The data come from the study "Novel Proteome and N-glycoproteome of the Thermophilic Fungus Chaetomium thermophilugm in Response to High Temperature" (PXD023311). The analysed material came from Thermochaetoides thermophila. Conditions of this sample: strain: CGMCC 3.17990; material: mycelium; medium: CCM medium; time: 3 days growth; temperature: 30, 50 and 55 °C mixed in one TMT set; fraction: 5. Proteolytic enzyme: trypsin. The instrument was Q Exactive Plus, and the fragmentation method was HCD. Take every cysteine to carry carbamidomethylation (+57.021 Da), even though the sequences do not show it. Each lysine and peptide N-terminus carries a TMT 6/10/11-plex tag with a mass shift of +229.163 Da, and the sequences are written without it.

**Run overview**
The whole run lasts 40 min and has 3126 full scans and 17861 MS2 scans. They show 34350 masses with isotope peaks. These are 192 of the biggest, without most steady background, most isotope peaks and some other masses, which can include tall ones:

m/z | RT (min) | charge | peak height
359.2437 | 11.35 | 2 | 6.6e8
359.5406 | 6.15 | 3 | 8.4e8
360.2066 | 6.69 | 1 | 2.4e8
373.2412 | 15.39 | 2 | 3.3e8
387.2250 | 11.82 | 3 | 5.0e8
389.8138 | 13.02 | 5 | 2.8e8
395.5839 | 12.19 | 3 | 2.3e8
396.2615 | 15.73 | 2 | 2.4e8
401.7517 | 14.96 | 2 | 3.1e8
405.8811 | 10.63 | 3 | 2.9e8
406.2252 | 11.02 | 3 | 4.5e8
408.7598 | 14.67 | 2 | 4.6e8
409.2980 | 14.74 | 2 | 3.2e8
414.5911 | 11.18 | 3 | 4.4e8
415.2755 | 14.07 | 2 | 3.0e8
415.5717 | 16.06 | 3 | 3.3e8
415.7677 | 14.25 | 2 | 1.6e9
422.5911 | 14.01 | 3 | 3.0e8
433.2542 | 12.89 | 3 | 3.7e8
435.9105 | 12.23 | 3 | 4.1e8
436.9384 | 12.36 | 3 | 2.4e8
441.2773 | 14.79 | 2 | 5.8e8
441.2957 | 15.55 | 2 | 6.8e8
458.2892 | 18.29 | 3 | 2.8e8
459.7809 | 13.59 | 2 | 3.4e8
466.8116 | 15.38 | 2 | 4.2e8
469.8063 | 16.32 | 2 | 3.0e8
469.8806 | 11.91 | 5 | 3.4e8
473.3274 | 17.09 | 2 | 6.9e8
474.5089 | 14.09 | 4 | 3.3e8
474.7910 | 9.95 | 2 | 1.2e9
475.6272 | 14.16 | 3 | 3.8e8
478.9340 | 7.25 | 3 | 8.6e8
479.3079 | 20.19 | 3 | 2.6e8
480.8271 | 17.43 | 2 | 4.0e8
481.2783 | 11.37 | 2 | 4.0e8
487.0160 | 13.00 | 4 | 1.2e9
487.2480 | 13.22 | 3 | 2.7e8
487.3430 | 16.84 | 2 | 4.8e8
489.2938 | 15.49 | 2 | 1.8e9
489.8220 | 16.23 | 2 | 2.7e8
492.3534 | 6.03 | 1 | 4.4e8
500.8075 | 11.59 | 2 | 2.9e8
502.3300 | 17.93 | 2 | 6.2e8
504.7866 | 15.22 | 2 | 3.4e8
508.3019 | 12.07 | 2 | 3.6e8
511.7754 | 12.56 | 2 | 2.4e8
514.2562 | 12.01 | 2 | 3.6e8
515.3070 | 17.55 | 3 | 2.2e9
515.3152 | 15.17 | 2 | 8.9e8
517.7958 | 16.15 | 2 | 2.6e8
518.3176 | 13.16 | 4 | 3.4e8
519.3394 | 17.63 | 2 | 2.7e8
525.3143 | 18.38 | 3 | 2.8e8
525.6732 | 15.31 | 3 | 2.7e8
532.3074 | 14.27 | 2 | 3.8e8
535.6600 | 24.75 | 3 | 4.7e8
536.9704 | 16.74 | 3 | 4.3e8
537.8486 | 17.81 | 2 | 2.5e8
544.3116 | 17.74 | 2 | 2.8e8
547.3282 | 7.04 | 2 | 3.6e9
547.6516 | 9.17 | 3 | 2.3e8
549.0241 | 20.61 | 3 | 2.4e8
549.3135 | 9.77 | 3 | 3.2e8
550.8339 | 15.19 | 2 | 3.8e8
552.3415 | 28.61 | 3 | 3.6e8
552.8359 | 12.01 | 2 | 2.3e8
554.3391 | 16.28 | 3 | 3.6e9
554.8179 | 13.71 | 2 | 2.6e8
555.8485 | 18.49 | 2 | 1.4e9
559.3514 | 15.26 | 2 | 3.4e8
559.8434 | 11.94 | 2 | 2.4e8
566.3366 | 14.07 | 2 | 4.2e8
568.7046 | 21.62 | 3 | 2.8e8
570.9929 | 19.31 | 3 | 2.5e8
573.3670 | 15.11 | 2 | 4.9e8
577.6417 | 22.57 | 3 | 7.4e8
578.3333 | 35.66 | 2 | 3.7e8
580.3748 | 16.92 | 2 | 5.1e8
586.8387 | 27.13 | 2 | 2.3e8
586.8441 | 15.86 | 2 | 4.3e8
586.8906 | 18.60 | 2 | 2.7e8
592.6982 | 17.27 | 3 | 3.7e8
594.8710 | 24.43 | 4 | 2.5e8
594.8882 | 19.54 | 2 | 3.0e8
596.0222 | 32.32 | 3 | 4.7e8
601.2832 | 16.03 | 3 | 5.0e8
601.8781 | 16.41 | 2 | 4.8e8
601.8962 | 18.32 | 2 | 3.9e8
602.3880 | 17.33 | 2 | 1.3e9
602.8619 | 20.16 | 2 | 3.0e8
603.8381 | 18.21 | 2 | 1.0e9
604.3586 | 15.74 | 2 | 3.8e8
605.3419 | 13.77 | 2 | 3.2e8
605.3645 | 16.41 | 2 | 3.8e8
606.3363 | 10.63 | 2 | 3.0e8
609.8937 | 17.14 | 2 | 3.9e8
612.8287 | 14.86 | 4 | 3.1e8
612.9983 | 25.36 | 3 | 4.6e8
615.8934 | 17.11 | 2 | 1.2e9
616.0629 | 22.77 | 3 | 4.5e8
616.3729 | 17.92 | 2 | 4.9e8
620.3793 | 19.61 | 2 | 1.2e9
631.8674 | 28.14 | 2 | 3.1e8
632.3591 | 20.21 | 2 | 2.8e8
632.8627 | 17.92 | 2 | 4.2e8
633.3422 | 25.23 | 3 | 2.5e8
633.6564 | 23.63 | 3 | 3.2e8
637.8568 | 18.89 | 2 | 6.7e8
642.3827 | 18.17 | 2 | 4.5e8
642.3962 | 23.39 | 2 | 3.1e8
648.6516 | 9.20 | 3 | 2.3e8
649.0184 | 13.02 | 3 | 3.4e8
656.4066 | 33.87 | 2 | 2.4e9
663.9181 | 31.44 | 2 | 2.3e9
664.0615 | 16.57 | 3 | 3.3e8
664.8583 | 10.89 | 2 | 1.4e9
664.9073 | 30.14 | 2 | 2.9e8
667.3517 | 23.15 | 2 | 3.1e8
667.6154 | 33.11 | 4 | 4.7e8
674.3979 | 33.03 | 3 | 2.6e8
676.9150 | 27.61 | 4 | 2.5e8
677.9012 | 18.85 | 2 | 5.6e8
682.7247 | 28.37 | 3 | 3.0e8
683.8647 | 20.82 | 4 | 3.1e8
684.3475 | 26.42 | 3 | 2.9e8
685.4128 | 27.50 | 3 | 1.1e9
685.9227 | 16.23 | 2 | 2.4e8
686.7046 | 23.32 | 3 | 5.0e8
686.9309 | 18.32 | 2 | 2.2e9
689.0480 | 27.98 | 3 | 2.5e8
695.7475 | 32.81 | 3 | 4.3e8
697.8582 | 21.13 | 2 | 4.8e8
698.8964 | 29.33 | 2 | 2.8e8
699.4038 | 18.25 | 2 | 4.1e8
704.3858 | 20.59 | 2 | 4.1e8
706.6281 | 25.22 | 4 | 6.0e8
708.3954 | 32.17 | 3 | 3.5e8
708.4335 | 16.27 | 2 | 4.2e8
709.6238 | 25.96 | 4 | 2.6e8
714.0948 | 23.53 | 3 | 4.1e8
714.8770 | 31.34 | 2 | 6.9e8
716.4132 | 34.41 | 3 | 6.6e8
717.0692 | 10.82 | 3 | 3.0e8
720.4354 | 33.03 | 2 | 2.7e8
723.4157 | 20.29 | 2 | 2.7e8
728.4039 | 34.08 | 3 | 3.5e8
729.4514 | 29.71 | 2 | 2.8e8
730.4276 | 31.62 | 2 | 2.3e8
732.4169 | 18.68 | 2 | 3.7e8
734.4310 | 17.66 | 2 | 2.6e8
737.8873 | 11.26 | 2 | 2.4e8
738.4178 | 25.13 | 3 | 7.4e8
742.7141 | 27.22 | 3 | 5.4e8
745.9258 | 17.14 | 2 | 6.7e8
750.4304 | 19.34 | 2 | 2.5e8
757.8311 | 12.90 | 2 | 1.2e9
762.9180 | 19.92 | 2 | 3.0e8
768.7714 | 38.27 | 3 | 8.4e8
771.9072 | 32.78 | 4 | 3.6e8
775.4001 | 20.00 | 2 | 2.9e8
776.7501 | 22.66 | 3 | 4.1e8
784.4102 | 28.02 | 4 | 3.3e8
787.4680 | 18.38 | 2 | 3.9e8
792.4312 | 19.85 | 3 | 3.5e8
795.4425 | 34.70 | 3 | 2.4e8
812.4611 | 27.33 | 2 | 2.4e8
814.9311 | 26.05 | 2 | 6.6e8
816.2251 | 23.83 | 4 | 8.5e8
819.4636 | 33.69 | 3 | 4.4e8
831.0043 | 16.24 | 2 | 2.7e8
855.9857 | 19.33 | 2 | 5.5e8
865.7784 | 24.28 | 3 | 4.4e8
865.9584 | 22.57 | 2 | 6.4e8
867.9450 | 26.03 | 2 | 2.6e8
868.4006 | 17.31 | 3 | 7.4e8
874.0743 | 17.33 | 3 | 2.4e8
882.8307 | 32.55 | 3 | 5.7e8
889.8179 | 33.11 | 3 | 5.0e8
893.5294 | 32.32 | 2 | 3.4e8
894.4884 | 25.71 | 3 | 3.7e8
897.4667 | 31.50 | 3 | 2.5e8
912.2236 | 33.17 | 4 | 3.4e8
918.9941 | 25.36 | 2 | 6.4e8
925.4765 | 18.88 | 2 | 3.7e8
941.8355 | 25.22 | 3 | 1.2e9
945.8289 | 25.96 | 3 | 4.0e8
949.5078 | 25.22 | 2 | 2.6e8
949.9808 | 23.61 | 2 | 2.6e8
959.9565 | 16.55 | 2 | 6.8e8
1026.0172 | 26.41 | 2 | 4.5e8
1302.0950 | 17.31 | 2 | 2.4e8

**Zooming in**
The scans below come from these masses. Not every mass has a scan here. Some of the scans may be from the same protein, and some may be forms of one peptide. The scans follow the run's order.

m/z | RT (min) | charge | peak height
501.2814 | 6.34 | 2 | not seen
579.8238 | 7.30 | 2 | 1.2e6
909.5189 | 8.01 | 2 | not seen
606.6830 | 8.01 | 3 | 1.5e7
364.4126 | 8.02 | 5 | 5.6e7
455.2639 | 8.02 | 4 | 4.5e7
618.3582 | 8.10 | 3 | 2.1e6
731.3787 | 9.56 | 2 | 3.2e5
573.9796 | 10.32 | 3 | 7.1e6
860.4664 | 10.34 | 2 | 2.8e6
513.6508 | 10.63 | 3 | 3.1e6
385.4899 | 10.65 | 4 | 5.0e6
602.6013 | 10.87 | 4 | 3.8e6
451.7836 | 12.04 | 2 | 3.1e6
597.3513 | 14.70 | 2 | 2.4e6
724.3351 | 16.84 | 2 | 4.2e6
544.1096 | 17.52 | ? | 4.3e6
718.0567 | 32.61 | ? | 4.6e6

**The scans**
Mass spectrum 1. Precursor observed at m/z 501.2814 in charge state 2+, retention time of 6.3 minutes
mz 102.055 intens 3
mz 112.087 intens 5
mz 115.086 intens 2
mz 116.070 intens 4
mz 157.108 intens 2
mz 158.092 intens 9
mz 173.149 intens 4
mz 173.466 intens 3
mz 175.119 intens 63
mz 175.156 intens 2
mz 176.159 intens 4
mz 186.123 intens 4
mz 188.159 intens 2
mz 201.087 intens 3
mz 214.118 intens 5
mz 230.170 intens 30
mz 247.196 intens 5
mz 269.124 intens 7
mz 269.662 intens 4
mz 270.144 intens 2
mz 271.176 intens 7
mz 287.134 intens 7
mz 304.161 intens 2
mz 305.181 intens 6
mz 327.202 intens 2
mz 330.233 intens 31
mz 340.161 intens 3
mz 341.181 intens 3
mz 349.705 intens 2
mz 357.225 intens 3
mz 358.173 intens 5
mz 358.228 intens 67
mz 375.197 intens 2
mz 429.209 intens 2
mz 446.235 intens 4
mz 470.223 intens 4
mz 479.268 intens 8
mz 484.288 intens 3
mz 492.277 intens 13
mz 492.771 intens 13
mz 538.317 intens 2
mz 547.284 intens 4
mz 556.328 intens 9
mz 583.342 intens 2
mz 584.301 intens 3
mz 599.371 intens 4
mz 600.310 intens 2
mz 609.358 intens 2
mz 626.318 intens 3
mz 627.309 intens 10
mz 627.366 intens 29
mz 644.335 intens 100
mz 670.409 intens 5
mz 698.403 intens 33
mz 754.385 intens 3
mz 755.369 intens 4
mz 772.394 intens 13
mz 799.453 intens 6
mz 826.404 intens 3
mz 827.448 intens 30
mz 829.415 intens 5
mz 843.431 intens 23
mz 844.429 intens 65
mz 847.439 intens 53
Explained peaks:
y1 +R	175.119
y2 +E	304.161
y3 +A	375.197
y4 +A	446.235
y5 +T	547.284
y6 +P	644.335
b1 +Q	358.228
b3 +PT	556.328
b4 +A	627.366
b5 +A	698.403
b6 +E	827.448
y1-18	157.108
y1-17	158.092
y2-17	287.134
y3-17	358.173
y4-17	429.209
y6-17	627.309
b3-18	538.317
b4-18	609.358
a1	330.233
a4	599.371
a5	670.409
a6	799.453
precursor-18^2+	492.277
precursor-17^2+	492.771
int AE	201.087
int PTA	270.144
int PTAA	341.181
int PTAAE	470.223
Imm-E	102.055
Imm-R-17	112.087
cleaved tag	230.170
Interpretation: QPTAAER, 0.99

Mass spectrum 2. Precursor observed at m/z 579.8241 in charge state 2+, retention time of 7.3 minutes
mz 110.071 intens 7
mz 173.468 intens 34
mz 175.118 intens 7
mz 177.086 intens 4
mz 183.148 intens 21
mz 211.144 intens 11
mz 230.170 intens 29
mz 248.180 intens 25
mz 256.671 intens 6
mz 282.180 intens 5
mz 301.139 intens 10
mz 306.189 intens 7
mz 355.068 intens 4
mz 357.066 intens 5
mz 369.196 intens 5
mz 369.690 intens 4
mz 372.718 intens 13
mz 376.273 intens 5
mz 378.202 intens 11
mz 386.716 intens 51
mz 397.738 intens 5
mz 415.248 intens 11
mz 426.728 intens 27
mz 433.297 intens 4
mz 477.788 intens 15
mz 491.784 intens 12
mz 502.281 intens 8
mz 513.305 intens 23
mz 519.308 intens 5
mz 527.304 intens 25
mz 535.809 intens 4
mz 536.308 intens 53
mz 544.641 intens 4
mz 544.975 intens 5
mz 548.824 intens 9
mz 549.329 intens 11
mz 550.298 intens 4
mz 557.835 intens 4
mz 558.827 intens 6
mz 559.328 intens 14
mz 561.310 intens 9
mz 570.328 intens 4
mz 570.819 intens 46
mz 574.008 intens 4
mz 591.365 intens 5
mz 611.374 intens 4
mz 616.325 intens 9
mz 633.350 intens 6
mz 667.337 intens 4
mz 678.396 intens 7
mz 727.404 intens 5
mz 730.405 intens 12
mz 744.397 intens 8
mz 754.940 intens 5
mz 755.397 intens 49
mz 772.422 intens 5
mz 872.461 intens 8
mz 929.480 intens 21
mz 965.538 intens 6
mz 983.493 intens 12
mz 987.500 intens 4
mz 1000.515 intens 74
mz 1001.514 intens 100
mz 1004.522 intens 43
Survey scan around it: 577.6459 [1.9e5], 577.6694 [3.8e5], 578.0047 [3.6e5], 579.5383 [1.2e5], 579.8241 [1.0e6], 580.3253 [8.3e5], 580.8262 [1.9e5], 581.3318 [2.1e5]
Explained peaks:
y2 +AS	177.086
y7	744.397
y8 +Q	872.461
b2 +GQ	415.248
b3 +S	502.281
b4 +N	616.325
b5 +R	772.422
b5^2+	386.716
b7^2+ +PI	491.784
b8^2+ +A	527.304
b5-17	755.397
b5-17^2+	378.202
b6-17^2+	426.728
b7-17	965.538
precursor-18^2+	570.819
int PIA	282.180
cleaved tag	230.170
Interpretation: GQSNRPIAS, 0.90

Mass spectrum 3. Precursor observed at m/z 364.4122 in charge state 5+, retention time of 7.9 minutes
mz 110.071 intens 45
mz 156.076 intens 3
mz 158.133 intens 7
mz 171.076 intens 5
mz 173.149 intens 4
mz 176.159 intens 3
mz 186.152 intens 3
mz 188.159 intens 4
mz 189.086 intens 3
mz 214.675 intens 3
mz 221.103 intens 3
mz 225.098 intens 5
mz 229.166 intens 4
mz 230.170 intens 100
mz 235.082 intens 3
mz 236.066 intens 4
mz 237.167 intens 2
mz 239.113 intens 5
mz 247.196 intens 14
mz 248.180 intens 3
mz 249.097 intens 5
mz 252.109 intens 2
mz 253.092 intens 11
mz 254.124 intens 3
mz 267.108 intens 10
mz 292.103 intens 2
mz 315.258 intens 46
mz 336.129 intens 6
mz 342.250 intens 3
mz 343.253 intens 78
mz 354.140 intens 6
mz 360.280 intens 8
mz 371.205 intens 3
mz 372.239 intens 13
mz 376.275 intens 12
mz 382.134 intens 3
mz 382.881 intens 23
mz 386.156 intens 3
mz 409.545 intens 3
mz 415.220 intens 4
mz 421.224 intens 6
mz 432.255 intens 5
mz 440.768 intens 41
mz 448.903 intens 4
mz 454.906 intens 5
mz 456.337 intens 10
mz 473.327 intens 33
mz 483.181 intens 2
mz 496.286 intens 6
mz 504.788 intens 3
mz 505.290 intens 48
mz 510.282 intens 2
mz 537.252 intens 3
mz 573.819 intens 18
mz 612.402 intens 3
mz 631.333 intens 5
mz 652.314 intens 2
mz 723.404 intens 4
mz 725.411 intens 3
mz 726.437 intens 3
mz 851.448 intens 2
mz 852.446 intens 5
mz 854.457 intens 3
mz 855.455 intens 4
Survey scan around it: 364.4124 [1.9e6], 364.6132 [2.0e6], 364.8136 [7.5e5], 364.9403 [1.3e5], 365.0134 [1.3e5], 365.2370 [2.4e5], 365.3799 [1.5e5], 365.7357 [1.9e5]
Explained peaks:
y1 +K	376.275
y2 +P	473.327
y2^2+	237.167
y4^2+ +NR	372.239
y5^2+ +H	440.768
y6^2+ +E	505.290
y7^2+ +H	573.819
y7^3+	382.881
y8^2+ +D	631.333
y8^3+	421.224
y9^3+ +T	454.906
b1 +I	343.253
b2 +I	456.337
y3-17	612.402
y4-17	726.437
y5-17^2+	432.255
y6-18^2+	496.286
a1	315.258
int DH-28	225.098
int HE-28	239.113
int HE-18	249.097
int HN	252.109
int DH	253.092
int HE	267.108
int TDH-18	336.129
int TDH	354.140
int DHE	382.134
int TDHE	483.181
int EHNR	537.252
Imm-H	110.071
cleaved tag	230.170
Interpretation: IITDHEHNRPK, 0.99

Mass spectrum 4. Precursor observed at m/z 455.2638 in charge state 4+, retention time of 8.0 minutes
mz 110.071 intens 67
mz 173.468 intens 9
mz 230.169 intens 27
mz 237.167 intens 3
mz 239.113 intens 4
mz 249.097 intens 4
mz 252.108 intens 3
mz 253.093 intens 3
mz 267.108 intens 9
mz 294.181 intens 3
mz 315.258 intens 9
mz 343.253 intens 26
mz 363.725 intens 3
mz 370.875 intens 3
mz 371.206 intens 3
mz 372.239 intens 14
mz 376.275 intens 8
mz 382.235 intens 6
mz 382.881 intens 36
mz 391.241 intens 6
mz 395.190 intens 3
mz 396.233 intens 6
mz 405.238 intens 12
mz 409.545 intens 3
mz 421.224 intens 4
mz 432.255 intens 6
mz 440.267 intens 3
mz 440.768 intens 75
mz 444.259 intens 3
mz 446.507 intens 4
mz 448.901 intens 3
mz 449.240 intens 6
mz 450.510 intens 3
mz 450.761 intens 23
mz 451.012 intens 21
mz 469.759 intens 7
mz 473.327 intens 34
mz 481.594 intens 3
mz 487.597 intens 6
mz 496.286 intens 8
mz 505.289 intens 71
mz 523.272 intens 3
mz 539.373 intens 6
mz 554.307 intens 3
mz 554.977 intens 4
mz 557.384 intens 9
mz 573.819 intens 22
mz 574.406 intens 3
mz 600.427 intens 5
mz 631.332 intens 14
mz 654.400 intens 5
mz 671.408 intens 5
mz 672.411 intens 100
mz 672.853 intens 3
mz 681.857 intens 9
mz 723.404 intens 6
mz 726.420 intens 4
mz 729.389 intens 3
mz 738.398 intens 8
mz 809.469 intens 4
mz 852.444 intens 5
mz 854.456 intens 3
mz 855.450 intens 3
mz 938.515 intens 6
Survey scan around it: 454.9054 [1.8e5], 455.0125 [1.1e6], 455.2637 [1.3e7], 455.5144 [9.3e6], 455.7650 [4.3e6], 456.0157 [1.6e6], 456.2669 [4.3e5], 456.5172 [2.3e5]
The same neutral mass as scan 3, in a different charge state and at about the same time. Shared peaks include scan 3's y2^2+, y4^2+, y5^2+, y6^2+, y7^2+, y7^3+, y8^2+ and y8^3+.
Explained peaks:
y1 +K	376.275
y2 +P	473.327
y2^2+	237.167
y4^2+ +NR	372.239
y5^2+ +H	440.768
y5^3+	294.181
y6^2+ +E	505.289
y7^2+ +H	573.819
y7^3+	382.881
y8^2+ +D	631.332
y8^3+	421.224
y9^2+ +T	681.857
y10^2+ +I	738.398
b1 +I	343.253
b3 +IT	557.384
b4 +D	672.411
b5 +H	809.469
b5^2+	405.238
b6 +E	938.515
b6^2+	469.759
b9^3+ +HNR	449.240
b10^3+ +P	481.594
y4-17^2+	363.725
y5-17^2+	432.255
y6-18^2+	496.286
y9-18^2+	672.853
y10-18^2+	729.389
b3-18	539.373
b4-18	654.400
b5-18^2+	396.233
a1	315.258
precursor-18^4+	450.761
precursor-17^4+	451.012
int HE-28	239.113
int HE-18	249.097
int HN	252.108
int DH	253.093
int HE	267.108
Imm-H	110.071
cleaved tag	230.169
Interpretation: IITDHEHNRPK, 0.99

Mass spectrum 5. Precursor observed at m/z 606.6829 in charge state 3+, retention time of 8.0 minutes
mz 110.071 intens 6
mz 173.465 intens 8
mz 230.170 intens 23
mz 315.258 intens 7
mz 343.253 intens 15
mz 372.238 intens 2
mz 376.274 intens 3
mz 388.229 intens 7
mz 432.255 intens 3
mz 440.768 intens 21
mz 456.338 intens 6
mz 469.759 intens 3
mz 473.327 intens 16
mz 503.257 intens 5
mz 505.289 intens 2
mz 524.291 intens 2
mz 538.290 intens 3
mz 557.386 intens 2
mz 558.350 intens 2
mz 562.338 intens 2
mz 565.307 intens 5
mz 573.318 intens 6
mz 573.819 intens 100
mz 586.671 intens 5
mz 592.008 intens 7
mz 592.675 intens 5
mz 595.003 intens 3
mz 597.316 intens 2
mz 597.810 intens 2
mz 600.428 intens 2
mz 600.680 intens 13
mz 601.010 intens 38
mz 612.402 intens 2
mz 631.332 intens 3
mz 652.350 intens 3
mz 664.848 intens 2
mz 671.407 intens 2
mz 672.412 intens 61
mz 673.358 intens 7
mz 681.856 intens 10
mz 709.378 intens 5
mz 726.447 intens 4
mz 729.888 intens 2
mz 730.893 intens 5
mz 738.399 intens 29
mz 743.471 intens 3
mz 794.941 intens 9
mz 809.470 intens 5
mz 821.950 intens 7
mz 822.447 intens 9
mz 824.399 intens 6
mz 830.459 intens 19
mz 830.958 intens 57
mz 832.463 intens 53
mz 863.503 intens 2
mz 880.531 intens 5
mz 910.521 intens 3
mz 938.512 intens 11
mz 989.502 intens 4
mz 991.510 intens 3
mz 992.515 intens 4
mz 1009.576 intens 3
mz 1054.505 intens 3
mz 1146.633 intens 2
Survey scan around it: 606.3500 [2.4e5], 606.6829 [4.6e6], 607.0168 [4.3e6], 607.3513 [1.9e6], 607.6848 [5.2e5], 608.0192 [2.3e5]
Same neutral mass as scan 4, in a different charge state and at about the same time. Recurring here: that scan's y2, y4^2+, y5^2+, y6^2+, y7^2+, y8^2+, y9^2+ and y10^2+.
Explained peaks:
y1 +K	376.274
y2 +P	473.327
y4 +NR	743.471
y4^2+	372.238
y5 +H	880.531
y5^2+	440.768
y6 +E	1009.576
y6^2+	505.289
y7 +H	1146.633
y7^2+	573.819
y8^2+ +D	631.332
y9^2+ +T	681.856
y10^2+ +I	738.399
b1 +I	343.253
b2 +I	456.338
b3 +T	557.386
b4 +D	672.412
b5 +H	809.470
b6 +E	938.512
b6^2+	469.759
b7^2+ +H	538.290
b9^2+ +NR	673.358
y3-17	612.402
y4-17	726.447
y5-17	863.503
y5-17^2+	432.255
y7-17^2+	565.307
y10-17^2+	729.888
b9-17^2+	664.848
a1	315.258
a6	910.521
precursor-18^3+	600.680
precursor-17^3+	601.010
Imm-H	110.071
cleaved tag	230.170
Interpretation: IITDHEHNRPK, 0.99

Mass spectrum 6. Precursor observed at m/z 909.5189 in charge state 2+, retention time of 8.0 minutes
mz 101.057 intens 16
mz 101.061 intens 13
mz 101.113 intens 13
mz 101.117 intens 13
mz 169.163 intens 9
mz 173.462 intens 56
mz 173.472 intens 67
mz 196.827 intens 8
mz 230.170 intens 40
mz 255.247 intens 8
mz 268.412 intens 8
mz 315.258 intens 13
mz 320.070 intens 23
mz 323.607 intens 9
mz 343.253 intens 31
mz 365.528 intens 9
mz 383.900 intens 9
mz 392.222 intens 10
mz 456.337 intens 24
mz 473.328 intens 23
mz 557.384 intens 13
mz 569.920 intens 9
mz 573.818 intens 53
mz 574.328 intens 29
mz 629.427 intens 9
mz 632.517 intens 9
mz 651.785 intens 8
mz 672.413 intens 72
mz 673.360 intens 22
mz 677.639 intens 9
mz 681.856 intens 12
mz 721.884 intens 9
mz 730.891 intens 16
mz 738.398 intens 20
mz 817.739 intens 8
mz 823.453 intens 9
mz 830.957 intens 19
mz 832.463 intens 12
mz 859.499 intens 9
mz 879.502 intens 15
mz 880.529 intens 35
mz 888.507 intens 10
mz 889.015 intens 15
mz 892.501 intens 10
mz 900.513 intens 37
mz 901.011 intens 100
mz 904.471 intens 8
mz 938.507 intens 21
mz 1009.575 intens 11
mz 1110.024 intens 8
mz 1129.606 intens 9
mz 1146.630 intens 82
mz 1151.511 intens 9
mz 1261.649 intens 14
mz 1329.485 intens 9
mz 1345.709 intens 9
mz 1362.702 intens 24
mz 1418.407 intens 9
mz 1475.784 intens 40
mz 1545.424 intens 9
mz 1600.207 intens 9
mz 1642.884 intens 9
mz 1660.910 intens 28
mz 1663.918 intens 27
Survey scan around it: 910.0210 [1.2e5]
Same neutral mass as scan 3, at another charge and at about the same time. Recurring here: scan 3's b1, b2, y2 and y7^2+.
Explained peaks:
y2 +PK	473.328
y3 +R	629.427
y5 +HN	880.529
y6 +E	1009.575
y7 +H	1146.630
y7^2+	573.818
y8 +D	1261.649
y9 +T	1362.702
y9^2+	681.856
y10 +I	1475.784
y10^2+	738.398
b1 +I	343.253
b2 +I	456.337
b3 +T	557.384
b4 +D	672.413
b6 +HE	938.507
b9 +HNR	1345.709
b9^2+	673.360
b10^2+ +P	721.884
y7-17	1129.606
a1	315.258
precursor-18^2+	900.513
precursor-17^2+	901.011
cleaved tag	230.170
Interpretation: IITDHEHNRPK, 0.99

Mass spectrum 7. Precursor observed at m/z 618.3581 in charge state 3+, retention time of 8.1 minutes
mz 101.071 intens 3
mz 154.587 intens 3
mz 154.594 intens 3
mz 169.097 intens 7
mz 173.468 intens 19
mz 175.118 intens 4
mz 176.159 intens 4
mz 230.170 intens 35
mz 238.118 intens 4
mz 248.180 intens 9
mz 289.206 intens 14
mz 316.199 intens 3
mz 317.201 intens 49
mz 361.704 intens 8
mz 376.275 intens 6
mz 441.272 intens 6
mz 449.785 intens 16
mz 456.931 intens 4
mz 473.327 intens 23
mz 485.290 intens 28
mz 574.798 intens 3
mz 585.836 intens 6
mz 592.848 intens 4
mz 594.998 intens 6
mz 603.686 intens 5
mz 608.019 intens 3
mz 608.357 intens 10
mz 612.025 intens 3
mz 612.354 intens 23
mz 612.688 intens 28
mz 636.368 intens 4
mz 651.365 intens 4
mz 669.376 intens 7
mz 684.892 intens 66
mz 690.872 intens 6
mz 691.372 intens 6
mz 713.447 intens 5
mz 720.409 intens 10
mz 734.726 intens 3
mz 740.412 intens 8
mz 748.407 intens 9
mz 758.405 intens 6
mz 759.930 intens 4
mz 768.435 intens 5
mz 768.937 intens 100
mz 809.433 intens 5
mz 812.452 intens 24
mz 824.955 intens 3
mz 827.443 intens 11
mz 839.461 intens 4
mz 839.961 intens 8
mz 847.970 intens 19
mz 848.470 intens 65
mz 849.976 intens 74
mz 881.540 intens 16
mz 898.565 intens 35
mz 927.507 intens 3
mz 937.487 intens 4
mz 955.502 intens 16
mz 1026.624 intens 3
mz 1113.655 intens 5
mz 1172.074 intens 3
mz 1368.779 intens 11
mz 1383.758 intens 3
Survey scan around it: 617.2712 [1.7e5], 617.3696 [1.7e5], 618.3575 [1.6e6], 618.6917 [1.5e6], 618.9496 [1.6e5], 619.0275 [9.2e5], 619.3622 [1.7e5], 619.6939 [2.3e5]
Explained peaks:
y1 +K	376.275
y2 +P	473.327
y6	898.565
y6^2+	449.785
y7 +Q	1026.624
y8 +S	1113.655
y9^2+ +A	592.848
y10^2+ +S	636.368
y11 +P	1368.779
y11^2+	684.892
y11^3+	456.931
y12^2+ +A	720.409
y13^2+ +P	768.937
b1 +S	317.201
b3 +PA	485.290
b5 +PS	669.376
b6 +A	740.412
b7 +S	827.443
b8 +Q	955.502
b12^2+	690.872
y4-17	713.447
y6-17	881.540
y6-17^2+	441.272
y13-18^2+	759.930
b5-18	651.365
b7-18	809.433
b8-18	937.487
a1	289.206
a8	927.507
precursor-18^3+	612.354
precursor-17^3+	612.688
int PA	169.097
Imm-Q	101.071
cleaved tag	230.170
b12^2+ isotope	691.372
Interpretation: SPAPSASQPATRPK, 0.99

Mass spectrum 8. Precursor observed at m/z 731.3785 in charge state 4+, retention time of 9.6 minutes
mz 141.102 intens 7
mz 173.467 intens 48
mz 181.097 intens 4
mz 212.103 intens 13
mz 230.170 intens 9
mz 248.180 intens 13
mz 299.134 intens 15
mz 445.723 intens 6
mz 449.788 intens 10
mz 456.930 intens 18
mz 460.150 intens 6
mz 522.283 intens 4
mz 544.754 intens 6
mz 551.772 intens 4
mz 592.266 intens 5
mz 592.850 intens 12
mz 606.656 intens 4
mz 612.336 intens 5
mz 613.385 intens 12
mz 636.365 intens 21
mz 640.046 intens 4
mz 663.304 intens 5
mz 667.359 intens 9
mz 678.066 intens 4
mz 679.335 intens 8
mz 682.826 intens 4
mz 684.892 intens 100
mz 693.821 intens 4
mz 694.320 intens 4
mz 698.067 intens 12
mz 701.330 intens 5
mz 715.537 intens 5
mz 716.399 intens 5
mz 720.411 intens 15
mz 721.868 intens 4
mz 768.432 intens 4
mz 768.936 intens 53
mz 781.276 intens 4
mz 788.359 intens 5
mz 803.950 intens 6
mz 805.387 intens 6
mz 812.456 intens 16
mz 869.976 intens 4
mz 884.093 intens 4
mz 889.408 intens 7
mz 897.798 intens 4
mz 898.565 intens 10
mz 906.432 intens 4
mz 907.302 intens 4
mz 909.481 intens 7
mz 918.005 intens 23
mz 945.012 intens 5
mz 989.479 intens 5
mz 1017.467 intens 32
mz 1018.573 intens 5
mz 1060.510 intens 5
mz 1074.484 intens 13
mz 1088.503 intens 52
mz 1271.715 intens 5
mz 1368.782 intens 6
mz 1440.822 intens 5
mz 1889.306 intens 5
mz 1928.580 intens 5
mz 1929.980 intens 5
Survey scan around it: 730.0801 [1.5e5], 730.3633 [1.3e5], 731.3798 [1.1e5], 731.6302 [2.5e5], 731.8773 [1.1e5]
Explained peaks: none
Interpretation: unassigned

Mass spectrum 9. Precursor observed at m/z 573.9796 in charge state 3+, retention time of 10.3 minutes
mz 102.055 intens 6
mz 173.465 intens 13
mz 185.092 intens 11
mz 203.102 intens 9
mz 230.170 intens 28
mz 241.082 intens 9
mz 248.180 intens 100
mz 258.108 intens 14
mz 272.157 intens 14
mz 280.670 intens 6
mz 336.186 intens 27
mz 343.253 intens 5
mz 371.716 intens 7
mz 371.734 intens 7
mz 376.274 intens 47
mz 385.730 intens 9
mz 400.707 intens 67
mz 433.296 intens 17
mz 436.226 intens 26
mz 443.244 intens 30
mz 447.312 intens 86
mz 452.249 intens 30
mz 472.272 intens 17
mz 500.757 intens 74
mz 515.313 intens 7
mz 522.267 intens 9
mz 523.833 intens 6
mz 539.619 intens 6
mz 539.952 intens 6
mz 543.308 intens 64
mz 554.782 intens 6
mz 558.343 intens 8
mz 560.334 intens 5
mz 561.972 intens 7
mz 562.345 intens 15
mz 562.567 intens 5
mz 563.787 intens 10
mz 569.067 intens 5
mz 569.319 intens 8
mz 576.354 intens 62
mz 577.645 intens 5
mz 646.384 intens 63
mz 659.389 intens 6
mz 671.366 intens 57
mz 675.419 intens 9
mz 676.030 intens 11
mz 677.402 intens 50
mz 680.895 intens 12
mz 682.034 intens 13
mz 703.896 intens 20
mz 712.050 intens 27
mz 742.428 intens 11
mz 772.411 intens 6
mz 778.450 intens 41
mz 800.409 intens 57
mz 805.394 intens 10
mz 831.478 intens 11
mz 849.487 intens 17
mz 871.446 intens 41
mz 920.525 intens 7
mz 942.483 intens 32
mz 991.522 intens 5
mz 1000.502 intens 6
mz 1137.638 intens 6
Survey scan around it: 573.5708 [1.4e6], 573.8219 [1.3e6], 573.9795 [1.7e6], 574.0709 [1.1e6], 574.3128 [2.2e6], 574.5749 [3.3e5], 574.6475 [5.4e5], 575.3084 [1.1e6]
Explained peaks:
y1 +K	376.274
y2 +A	447.312
y3 +E	576.354
y4 +T	677.402
y5 +T	778.450
y6 +A	849.487
y7 +A	920.525
b3 +ANG	472.272
b4 +A	543.308
b5 +Q	671.366
b6 +E	800.409
b7 +A	871.446
b8 +A	942.483
y3-18	558.343
y4-18	659.389
y6-18	831.478
y7-17^2+	452.249
a4	515.313
a6	772.411
int TT-18	185.092
int TT	203.102
int QE	258.108
Imm-E	102.055
cleaved tag	230.170
Interpretation: ANGAQEAATTEAK, 0.99

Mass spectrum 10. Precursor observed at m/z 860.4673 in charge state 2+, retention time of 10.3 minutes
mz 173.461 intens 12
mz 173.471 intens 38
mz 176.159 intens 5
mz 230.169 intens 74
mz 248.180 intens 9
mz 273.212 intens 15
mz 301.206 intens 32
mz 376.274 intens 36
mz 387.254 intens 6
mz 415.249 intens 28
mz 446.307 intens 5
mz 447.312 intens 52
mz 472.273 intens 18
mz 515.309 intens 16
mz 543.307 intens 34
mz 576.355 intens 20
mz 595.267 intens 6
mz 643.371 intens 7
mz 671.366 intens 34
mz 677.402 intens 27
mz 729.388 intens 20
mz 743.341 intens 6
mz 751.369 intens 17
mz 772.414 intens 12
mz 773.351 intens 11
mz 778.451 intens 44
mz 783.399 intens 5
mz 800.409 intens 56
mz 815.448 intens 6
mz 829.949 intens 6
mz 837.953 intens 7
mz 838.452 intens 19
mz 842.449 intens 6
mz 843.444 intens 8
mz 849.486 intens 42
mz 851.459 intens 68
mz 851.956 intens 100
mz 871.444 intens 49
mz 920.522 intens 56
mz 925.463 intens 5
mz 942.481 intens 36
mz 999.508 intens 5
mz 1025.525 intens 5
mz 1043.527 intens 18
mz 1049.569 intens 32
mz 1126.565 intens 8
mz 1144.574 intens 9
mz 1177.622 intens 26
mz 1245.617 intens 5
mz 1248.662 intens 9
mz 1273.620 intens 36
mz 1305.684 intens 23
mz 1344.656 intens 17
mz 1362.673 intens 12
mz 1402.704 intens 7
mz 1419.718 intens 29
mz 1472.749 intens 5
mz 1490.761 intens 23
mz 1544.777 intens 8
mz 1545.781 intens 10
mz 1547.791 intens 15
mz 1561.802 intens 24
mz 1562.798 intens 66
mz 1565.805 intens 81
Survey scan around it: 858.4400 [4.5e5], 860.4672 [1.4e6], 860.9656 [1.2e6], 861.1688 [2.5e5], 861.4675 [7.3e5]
Same neutral mass as scan 9, at another charge and at about the same time. Shared peaks include that scan's b8, y1, y2, y3, y4, y5, y6 and y7.
Explained peaks:
y1 +K	376.274
y2 +A	447.312
y3 +E	576.355
y4 +T	677.402
y5 +T	778.451
y6 +A	849.486
y7 +A	920.522
y8 +E	1049.569
y9 +Q	1177.622
y10 +A	1248.662
y11 +G	1305.684
y12 +N	1419.718
b1 +A	301.206
b2 +N	415.249
b3 +G	472.273
b4 +A	543.307
b5 +Q	671.366
b6 +E	800.409
b7 +A	871.444
b8 +A	942.481
b9 +T	1043.527
b10 +T	1144.574
b11 +E	1273.620
b12 +A	1344.656
y12-17	1402.704
b8-17	925.463
b9-18	1025.525
b10-18	1126.565
a1	273.212
a2	387.254
a4	515.309
a5	643.371
a6	772.414
a11	1245.617
precursor-18^2+	851.459
precursor-17^2+	851.956
cleaved tag	230.169
Interpretation: ANGAQEAATTEAK, 0.99

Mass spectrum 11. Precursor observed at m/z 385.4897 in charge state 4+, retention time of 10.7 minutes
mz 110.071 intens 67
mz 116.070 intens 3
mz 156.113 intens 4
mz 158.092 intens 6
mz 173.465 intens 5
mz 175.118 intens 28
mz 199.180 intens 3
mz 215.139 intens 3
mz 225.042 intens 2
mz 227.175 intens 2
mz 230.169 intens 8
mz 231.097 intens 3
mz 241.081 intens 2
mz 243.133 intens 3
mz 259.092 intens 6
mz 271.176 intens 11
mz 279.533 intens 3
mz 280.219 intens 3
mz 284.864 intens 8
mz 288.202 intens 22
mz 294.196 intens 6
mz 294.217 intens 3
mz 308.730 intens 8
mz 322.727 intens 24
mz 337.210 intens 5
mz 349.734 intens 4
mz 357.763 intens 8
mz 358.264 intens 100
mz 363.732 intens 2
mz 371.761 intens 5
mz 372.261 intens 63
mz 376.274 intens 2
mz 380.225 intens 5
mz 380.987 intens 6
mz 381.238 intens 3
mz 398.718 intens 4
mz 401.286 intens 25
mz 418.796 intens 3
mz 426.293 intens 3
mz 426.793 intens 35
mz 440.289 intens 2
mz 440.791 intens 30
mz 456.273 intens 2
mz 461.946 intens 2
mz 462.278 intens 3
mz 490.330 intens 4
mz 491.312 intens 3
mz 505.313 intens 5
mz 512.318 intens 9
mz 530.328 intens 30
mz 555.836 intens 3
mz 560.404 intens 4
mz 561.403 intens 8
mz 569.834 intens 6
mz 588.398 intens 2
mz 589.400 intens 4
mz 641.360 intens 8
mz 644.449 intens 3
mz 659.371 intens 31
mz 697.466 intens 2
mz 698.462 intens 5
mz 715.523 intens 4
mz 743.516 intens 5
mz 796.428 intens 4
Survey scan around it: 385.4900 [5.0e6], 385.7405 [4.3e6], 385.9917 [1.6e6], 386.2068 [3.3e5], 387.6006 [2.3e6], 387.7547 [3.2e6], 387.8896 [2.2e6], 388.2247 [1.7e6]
Explained peaks:
y1 +R	175.118
y2 +L	288.202
y3 +I	401.286
y4 +E	530.328
y5 +E	659.371
y6 +H	796.428
y6^2+	398.718
b1^2+ +K	294.217
b2 +G	644.449
b2^2+	322.727
b3 +V	743.516
b3^2+	372.261
b4^2+ +H	440.791
b4^3+	294.196
b5^2+ +E	505.313
b5^3+	337.210
b6^2+ +E	569.834
b6^3+	380.225
y1-17	158.092
y2-17	271.176
y4-18	512.318
y5-18	641.360
a3	715.523
precursor-18^4+	380.987
int IL-28	199.180
int EI-28	215.139
int IL	227.175
int EE-28	231.097
int EE-18	241.081
int EI	243.133
int EE	259.092
Imm-H	110.071
cleaved tag	230.169
precursor-18^4+ isotope	381.238
Interpretation: KGVHEEILR, 0.99

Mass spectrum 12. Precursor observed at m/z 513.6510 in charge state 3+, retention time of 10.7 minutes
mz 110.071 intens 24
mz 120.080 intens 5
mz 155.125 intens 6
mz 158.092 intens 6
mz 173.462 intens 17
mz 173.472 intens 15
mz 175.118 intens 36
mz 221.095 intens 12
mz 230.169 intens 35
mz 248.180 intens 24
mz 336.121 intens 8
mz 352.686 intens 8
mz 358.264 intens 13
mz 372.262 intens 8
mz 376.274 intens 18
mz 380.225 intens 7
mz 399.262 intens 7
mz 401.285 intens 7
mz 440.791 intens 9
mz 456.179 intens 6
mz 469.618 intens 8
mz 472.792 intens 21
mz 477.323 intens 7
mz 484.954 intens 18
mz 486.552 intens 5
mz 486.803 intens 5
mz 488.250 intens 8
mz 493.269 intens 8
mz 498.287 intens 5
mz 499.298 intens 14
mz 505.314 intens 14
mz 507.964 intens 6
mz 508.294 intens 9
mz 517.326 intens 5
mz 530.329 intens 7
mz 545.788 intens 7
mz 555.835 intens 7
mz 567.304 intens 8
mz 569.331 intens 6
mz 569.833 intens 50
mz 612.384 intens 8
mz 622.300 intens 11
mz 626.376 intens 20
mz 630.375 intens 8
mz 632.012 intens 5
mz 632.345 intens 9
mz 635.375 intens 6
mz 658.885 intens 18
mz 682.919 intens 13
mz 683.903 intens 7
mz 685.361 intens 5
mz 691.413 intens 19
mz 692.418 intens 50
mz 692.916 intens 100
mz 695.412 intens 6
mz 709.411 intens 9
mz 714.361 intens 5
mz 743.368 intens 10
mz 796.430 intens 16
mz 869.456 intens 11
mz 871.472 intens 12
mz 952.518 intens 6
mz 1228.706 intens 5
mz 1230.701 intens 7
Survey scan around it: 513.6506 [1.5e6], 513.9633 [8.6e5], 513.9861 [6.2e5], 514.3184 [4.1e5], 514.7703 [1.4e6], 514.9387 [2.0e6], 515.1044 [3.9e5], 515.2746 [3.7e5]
Same neutral mass as scan 11, at another charge and at about the same time. Shared peaks include that scan's b3^2+, b4^2+, b5^2+, b6^2+, y1, y3, y4 and y6.
Explained peaks:
y1 +R	175.118
y3 +IL	401.285
y4 +E	530.329
y6 +HE	796.430
y8 +GV	952.518
b3^2+ +KGV	372.262
b4^2+ +H	440.791
b5^2+ +E	505.314
b6^2+ +E	569.833
b7^2+ +I	626.376
b8^2+ +L	682.919
y1-17	158.092
Imm-H	110.071
cleaved tag	230.169
Interpretation: KGVHEEILR, 0.99

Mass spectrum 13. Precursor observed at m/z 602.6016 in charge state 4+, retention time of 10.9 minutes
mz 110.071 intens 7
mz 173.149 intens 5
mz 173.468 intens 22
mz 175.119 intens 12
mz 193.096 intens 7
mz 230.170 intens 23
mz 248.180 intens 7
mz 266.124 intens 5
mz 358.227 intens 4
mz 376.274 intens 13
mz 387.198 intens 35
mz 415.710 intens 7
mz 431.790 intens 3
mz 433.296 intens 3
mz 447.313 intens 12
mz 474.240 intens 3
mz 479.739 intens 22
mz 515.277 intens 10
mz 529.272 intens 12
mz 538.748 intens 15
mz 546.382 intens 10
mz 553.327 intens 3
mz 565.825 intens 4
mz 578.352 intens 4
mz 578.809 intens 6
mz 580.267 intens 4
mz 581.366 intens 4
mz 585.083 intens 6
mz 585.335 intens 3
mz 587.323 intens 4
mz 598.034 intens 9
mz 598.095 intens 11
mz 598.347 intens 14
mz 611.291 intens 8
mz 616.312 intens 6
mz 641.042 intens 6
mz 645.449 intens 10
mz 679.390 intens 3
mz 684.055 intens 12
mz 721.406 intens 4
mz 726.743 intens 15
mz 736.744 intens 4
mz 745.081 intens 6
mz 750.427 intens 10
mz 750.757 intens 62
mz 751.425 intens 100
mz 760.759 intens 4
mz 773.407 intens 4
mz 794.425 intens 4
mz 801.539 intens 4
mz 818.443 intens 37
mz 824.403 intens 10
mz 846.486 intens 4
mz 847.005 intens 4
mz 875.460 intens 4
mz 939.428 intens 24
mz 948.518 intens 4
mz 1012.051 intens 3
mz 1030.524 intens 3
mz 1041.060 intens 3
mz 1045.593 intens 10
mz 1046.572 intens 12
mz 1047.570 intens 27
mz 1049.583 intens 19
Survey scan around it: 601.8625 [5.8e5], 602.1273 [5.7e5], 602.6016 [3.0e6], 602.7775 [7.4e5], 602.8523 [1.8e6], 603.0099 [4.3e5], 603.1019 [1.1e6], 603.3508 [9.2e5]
Explained peaks:
y1 +K	376.274
y3^2+ +EK	431.790
y8^2+	847.005
y9^3+ +V	598.034
y10^3+ +E	641.042
y11^3+ +E	684.055
b1 +Q	358.227
b3 +EE	616.312
b9^2+	773.407
precursor-18^4+	598.095
precursor-17^4+	598.347
cleaved tag	230.170
Interpretation: QEEVSQKEEEKK, 0.60

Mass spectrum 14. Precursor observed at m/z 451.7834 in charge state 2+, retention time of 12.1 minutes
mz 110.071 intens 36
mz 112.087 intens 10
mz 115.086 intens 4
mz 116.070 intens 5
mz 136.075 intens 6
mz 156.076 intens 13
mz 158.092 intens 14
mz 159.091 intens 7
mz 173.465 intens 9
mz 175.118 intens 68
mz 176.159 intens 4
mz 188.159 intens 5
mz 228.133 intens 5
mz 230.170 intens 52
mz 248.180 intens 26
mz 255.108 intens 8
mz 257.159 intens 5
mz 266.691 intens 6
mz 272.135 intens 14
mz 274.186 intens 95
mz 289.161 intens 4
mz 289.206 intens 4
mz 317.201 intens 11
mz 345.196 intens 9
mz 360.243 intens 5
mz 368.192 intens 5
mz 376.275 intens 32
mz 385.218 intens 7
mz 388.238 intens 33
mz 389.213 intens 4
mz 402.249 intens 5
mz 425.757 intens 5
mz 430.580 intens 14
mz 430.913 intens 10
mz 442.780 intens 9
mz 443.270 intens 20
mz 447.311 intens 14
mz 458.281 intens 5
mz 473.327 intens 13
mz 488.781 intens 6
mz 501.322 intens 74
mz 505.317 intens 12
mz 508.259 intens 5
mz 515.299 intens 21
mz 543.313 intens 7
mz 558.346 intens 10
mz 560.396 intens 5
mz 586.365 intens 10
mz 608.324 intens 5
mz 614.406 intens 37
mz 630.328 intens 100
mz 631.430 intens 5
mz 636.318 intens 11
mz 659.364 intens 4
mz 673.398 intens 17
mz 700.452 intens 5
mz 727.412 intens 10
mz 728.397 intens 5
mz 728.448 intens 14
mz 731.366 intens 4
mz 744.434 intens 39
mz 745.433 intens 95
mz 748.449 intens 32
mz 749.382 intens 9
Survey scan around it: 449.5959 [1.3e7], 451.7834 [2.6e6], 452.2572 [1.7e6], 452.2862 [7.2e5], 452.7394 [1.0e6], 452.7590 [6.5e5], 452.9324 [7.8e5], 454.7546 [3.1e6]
Explained peaks:
y1 +R	175.118
y3 +GG	289.161
y4 +L	402.249
y6 +AI	586.365
b1 +S	317.201
b2 +A	388.238
b3 +I	501.322
b4 +L	614.406
b6 +GG	728.448
y1-17	158.092
y3-17	272.135
y4-17	385.218
a1	289.206
a2	360.243
a3	473.327
a6	700.452
precursor-18^2+	442.780
precursor-17^2+	443.270
int LGG	228.133
Imm-R-17	112.087
cleaved tag	230.170
Interpretation: SAILGGR, 0.85

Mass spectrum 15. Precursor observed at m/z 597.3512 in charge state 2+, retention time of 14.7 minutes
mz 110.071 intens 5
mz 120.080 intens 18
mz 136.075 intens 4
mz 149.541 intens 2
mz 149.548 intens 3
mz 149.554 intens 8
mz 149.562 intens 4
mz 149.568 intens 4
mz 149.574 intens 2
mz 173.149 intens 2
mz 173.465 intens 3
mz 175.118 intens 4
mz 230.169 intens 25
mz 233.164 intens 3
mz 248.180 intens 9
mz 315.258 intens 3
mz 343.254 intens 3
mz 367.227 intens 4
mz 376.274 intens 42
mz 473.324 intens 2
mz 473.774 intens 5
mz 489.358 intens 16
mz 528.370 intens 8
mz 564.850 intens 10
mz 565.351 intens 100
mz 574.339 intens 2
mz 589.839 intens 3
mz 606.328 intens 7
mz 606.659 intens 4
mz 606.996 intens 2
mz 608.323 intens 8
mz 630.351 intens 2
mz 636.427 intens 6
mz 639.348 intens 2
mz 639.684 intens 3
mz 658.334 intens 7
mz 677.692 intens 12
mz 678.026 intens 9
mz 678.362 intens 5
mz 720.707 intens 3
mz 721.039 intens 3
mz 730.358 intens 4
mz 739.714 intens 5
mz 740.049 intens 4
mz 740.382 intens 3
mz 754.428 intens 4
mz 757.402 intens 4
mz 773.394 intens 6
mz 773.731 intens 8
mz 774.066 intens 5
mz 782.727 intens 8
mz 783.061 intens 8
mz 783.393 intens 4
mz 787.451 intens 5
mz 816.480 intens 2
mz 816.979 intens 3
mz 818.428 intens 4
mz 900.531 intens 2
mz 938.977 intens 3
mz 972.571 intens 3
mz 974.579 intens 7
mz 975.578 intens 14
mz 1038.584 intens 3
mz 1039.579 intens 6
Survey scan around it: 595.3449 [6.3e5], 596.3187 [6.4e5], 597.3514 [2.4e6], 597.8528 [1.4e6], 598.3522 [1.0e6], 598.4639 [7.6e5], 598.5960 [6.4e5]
Explained peaks:
y1 +K	376.274
b1 +L	343.254
b6	818.428
y3-64	574.339
y6-64	787.451
b6-64	754.428
a1	315.258
precursor-64^2+	565.351
cleaved tag	230.169
Interpretation: LGGVM[+15.9949]DK, 0.85

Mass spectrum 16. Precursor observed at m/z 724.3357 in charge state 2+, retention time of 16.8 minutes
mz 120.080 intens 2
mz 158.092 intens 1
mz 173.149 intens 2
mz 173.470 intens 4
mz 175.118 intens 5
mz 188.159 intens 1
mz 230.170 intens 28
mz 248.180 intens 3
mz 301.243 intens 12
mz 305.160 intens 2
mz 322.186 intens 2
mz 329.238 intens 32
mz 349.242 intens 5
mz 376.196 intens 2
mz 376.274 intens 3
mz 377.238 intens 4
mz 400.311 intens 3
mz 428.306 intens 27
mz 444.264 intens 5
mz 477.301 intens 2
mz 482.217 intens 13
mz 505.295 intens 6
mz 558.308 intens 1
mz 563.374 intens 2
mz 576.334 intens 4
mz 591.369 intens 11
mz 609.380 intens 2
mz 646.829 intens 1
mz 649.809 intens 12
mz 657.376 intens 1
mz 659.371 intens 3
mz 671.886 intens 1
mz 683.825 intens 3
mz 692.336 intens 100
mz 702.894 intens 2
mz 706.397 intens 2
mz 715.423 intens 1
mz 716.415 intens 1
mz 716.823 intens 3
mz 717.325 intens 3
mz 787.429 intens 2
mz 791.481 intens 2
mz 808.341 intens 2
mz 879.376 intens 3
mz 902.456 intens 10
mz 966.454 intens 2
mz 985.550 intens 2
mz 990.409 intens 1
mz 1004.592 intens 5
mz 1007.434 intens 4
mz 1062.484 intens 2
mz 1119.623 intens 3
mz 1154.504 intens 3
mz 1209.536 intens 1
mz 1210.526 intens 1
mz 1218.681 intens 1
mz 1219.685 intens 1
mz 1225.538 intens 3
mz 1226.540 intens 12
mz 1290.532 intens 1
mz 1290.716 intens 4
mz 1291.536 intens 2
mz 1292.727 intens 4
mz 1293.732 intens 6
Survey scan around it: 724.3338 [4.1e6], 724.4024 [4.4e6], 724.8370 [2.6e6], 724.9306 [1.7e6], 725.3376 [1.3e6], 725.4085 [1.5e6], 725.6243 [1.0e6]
Explained peaks:
y1 +R	175.118
y2 +F	322.186
y3 +C	482.217
b1 +F	377.238
b2 +Q	505.295
b3 +A	576.334
b6 +M[+15.9949]QD	966.454
y1-17	158.092
y2-17	305.160
y6-64	808.341
y7-64	879.376
y8-64	1007.434
b4-64	659.371
b5-64	787.429
b6-64	902.456
b7-64	1062.484
a1	349.242
a2	477.301
precursor-64^2+	692.336
Imm-F	120.080
cleaved tag	230.170
Interpretation: FQAM[+15.9949]QDCFR, 0.90
Looks chimeric with: VDGGVSLQSK, charge 2, m/z 724.43; its peaks: y1 376.274, b2 444.264, b4 558.308, y3 591.369, b5 657.376, y5 791.481, b8 985.550, y8 1004.592, y9 1119.623

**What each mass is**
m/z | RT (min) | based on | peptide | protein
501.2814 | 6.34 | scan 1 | QPTAAER | Translation initiation factor 4B-like protein (G0S6U9)
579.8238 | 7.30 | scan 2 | GQSNRPIAS | Translation initiation factor 4B-like protein (G0S6U9)
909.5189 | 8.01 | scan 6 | IITDHEHNRPK | Translation initiation factor 4B-like protein (G0S6U9)
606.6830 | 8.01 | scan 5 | IITDHEHNRPK | Translation initiation factor 4B-like protein (G0S6U9)
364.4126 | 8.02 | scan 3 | IITDHEHNRPK | Translation initiation factor 4B-like protein (G0S6U9)
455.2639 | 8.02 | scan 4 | IITDHEHNRPK | Translation initiation factor 4B-like protein (G0S6U9)
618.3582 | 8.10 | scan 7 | SPAPSASQPATRPK | Translation initiation factor 4B-like protein (G0S6U9)
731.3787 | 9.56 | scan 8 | unknown | -
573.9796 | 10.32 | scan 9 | ANGAQEAATTEAK | Translation initiation factor 4B-like protein (G0S6U9)
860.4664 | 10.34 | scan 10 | ANGAQEAATTEAK | Translation initiation factor 4B-like protein (G0S6U9)
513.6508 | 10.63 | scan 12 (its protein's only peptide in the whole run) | KGVHEEILR | Proteasome maturation factor UMP1 (G0S4A9) (rests on one peptide)
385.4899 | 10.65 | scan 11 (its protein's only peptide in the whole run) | KGVHEEILR | Proteasome maturation factor UMP1 (G0S4A9) (rests on one peptide)
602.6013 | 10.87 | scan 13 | QEEVSQKEEEKK (uncertain) | Mitochondrial intermembrane space import and assembly protein 40 (G0SG38), if the peptide is right
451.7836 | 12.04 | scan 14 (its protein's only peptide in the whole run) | SAILGGR | Uncharacterized protein (G0SI29) (rests on one peptide)
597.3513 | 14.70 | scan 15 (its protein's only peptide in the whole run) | LGGVM[+15.9949]DK | D-amino-acid oxidase-like protein (G0S7P3) (rests on one peptide)
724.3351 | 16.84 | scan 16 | FQAM[+15.9949]QDCFR | Mitochondrial intermembrane space import and assembly protein 40 (G0SG38)
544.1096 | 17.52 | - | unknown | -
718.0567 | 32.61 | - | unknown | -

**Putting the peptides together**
- Scans 1, 2, 3, 4, 5, 6, 7, 9 and 10: 5 peptides of Translation initiation factor 4B-like protein (CTHT_0026950, G0S6U9, Chaetomium thermophilum). These scans cover residues 105-115, 263-269, 295-308, 393-405 and 518-526 of its 526 residues.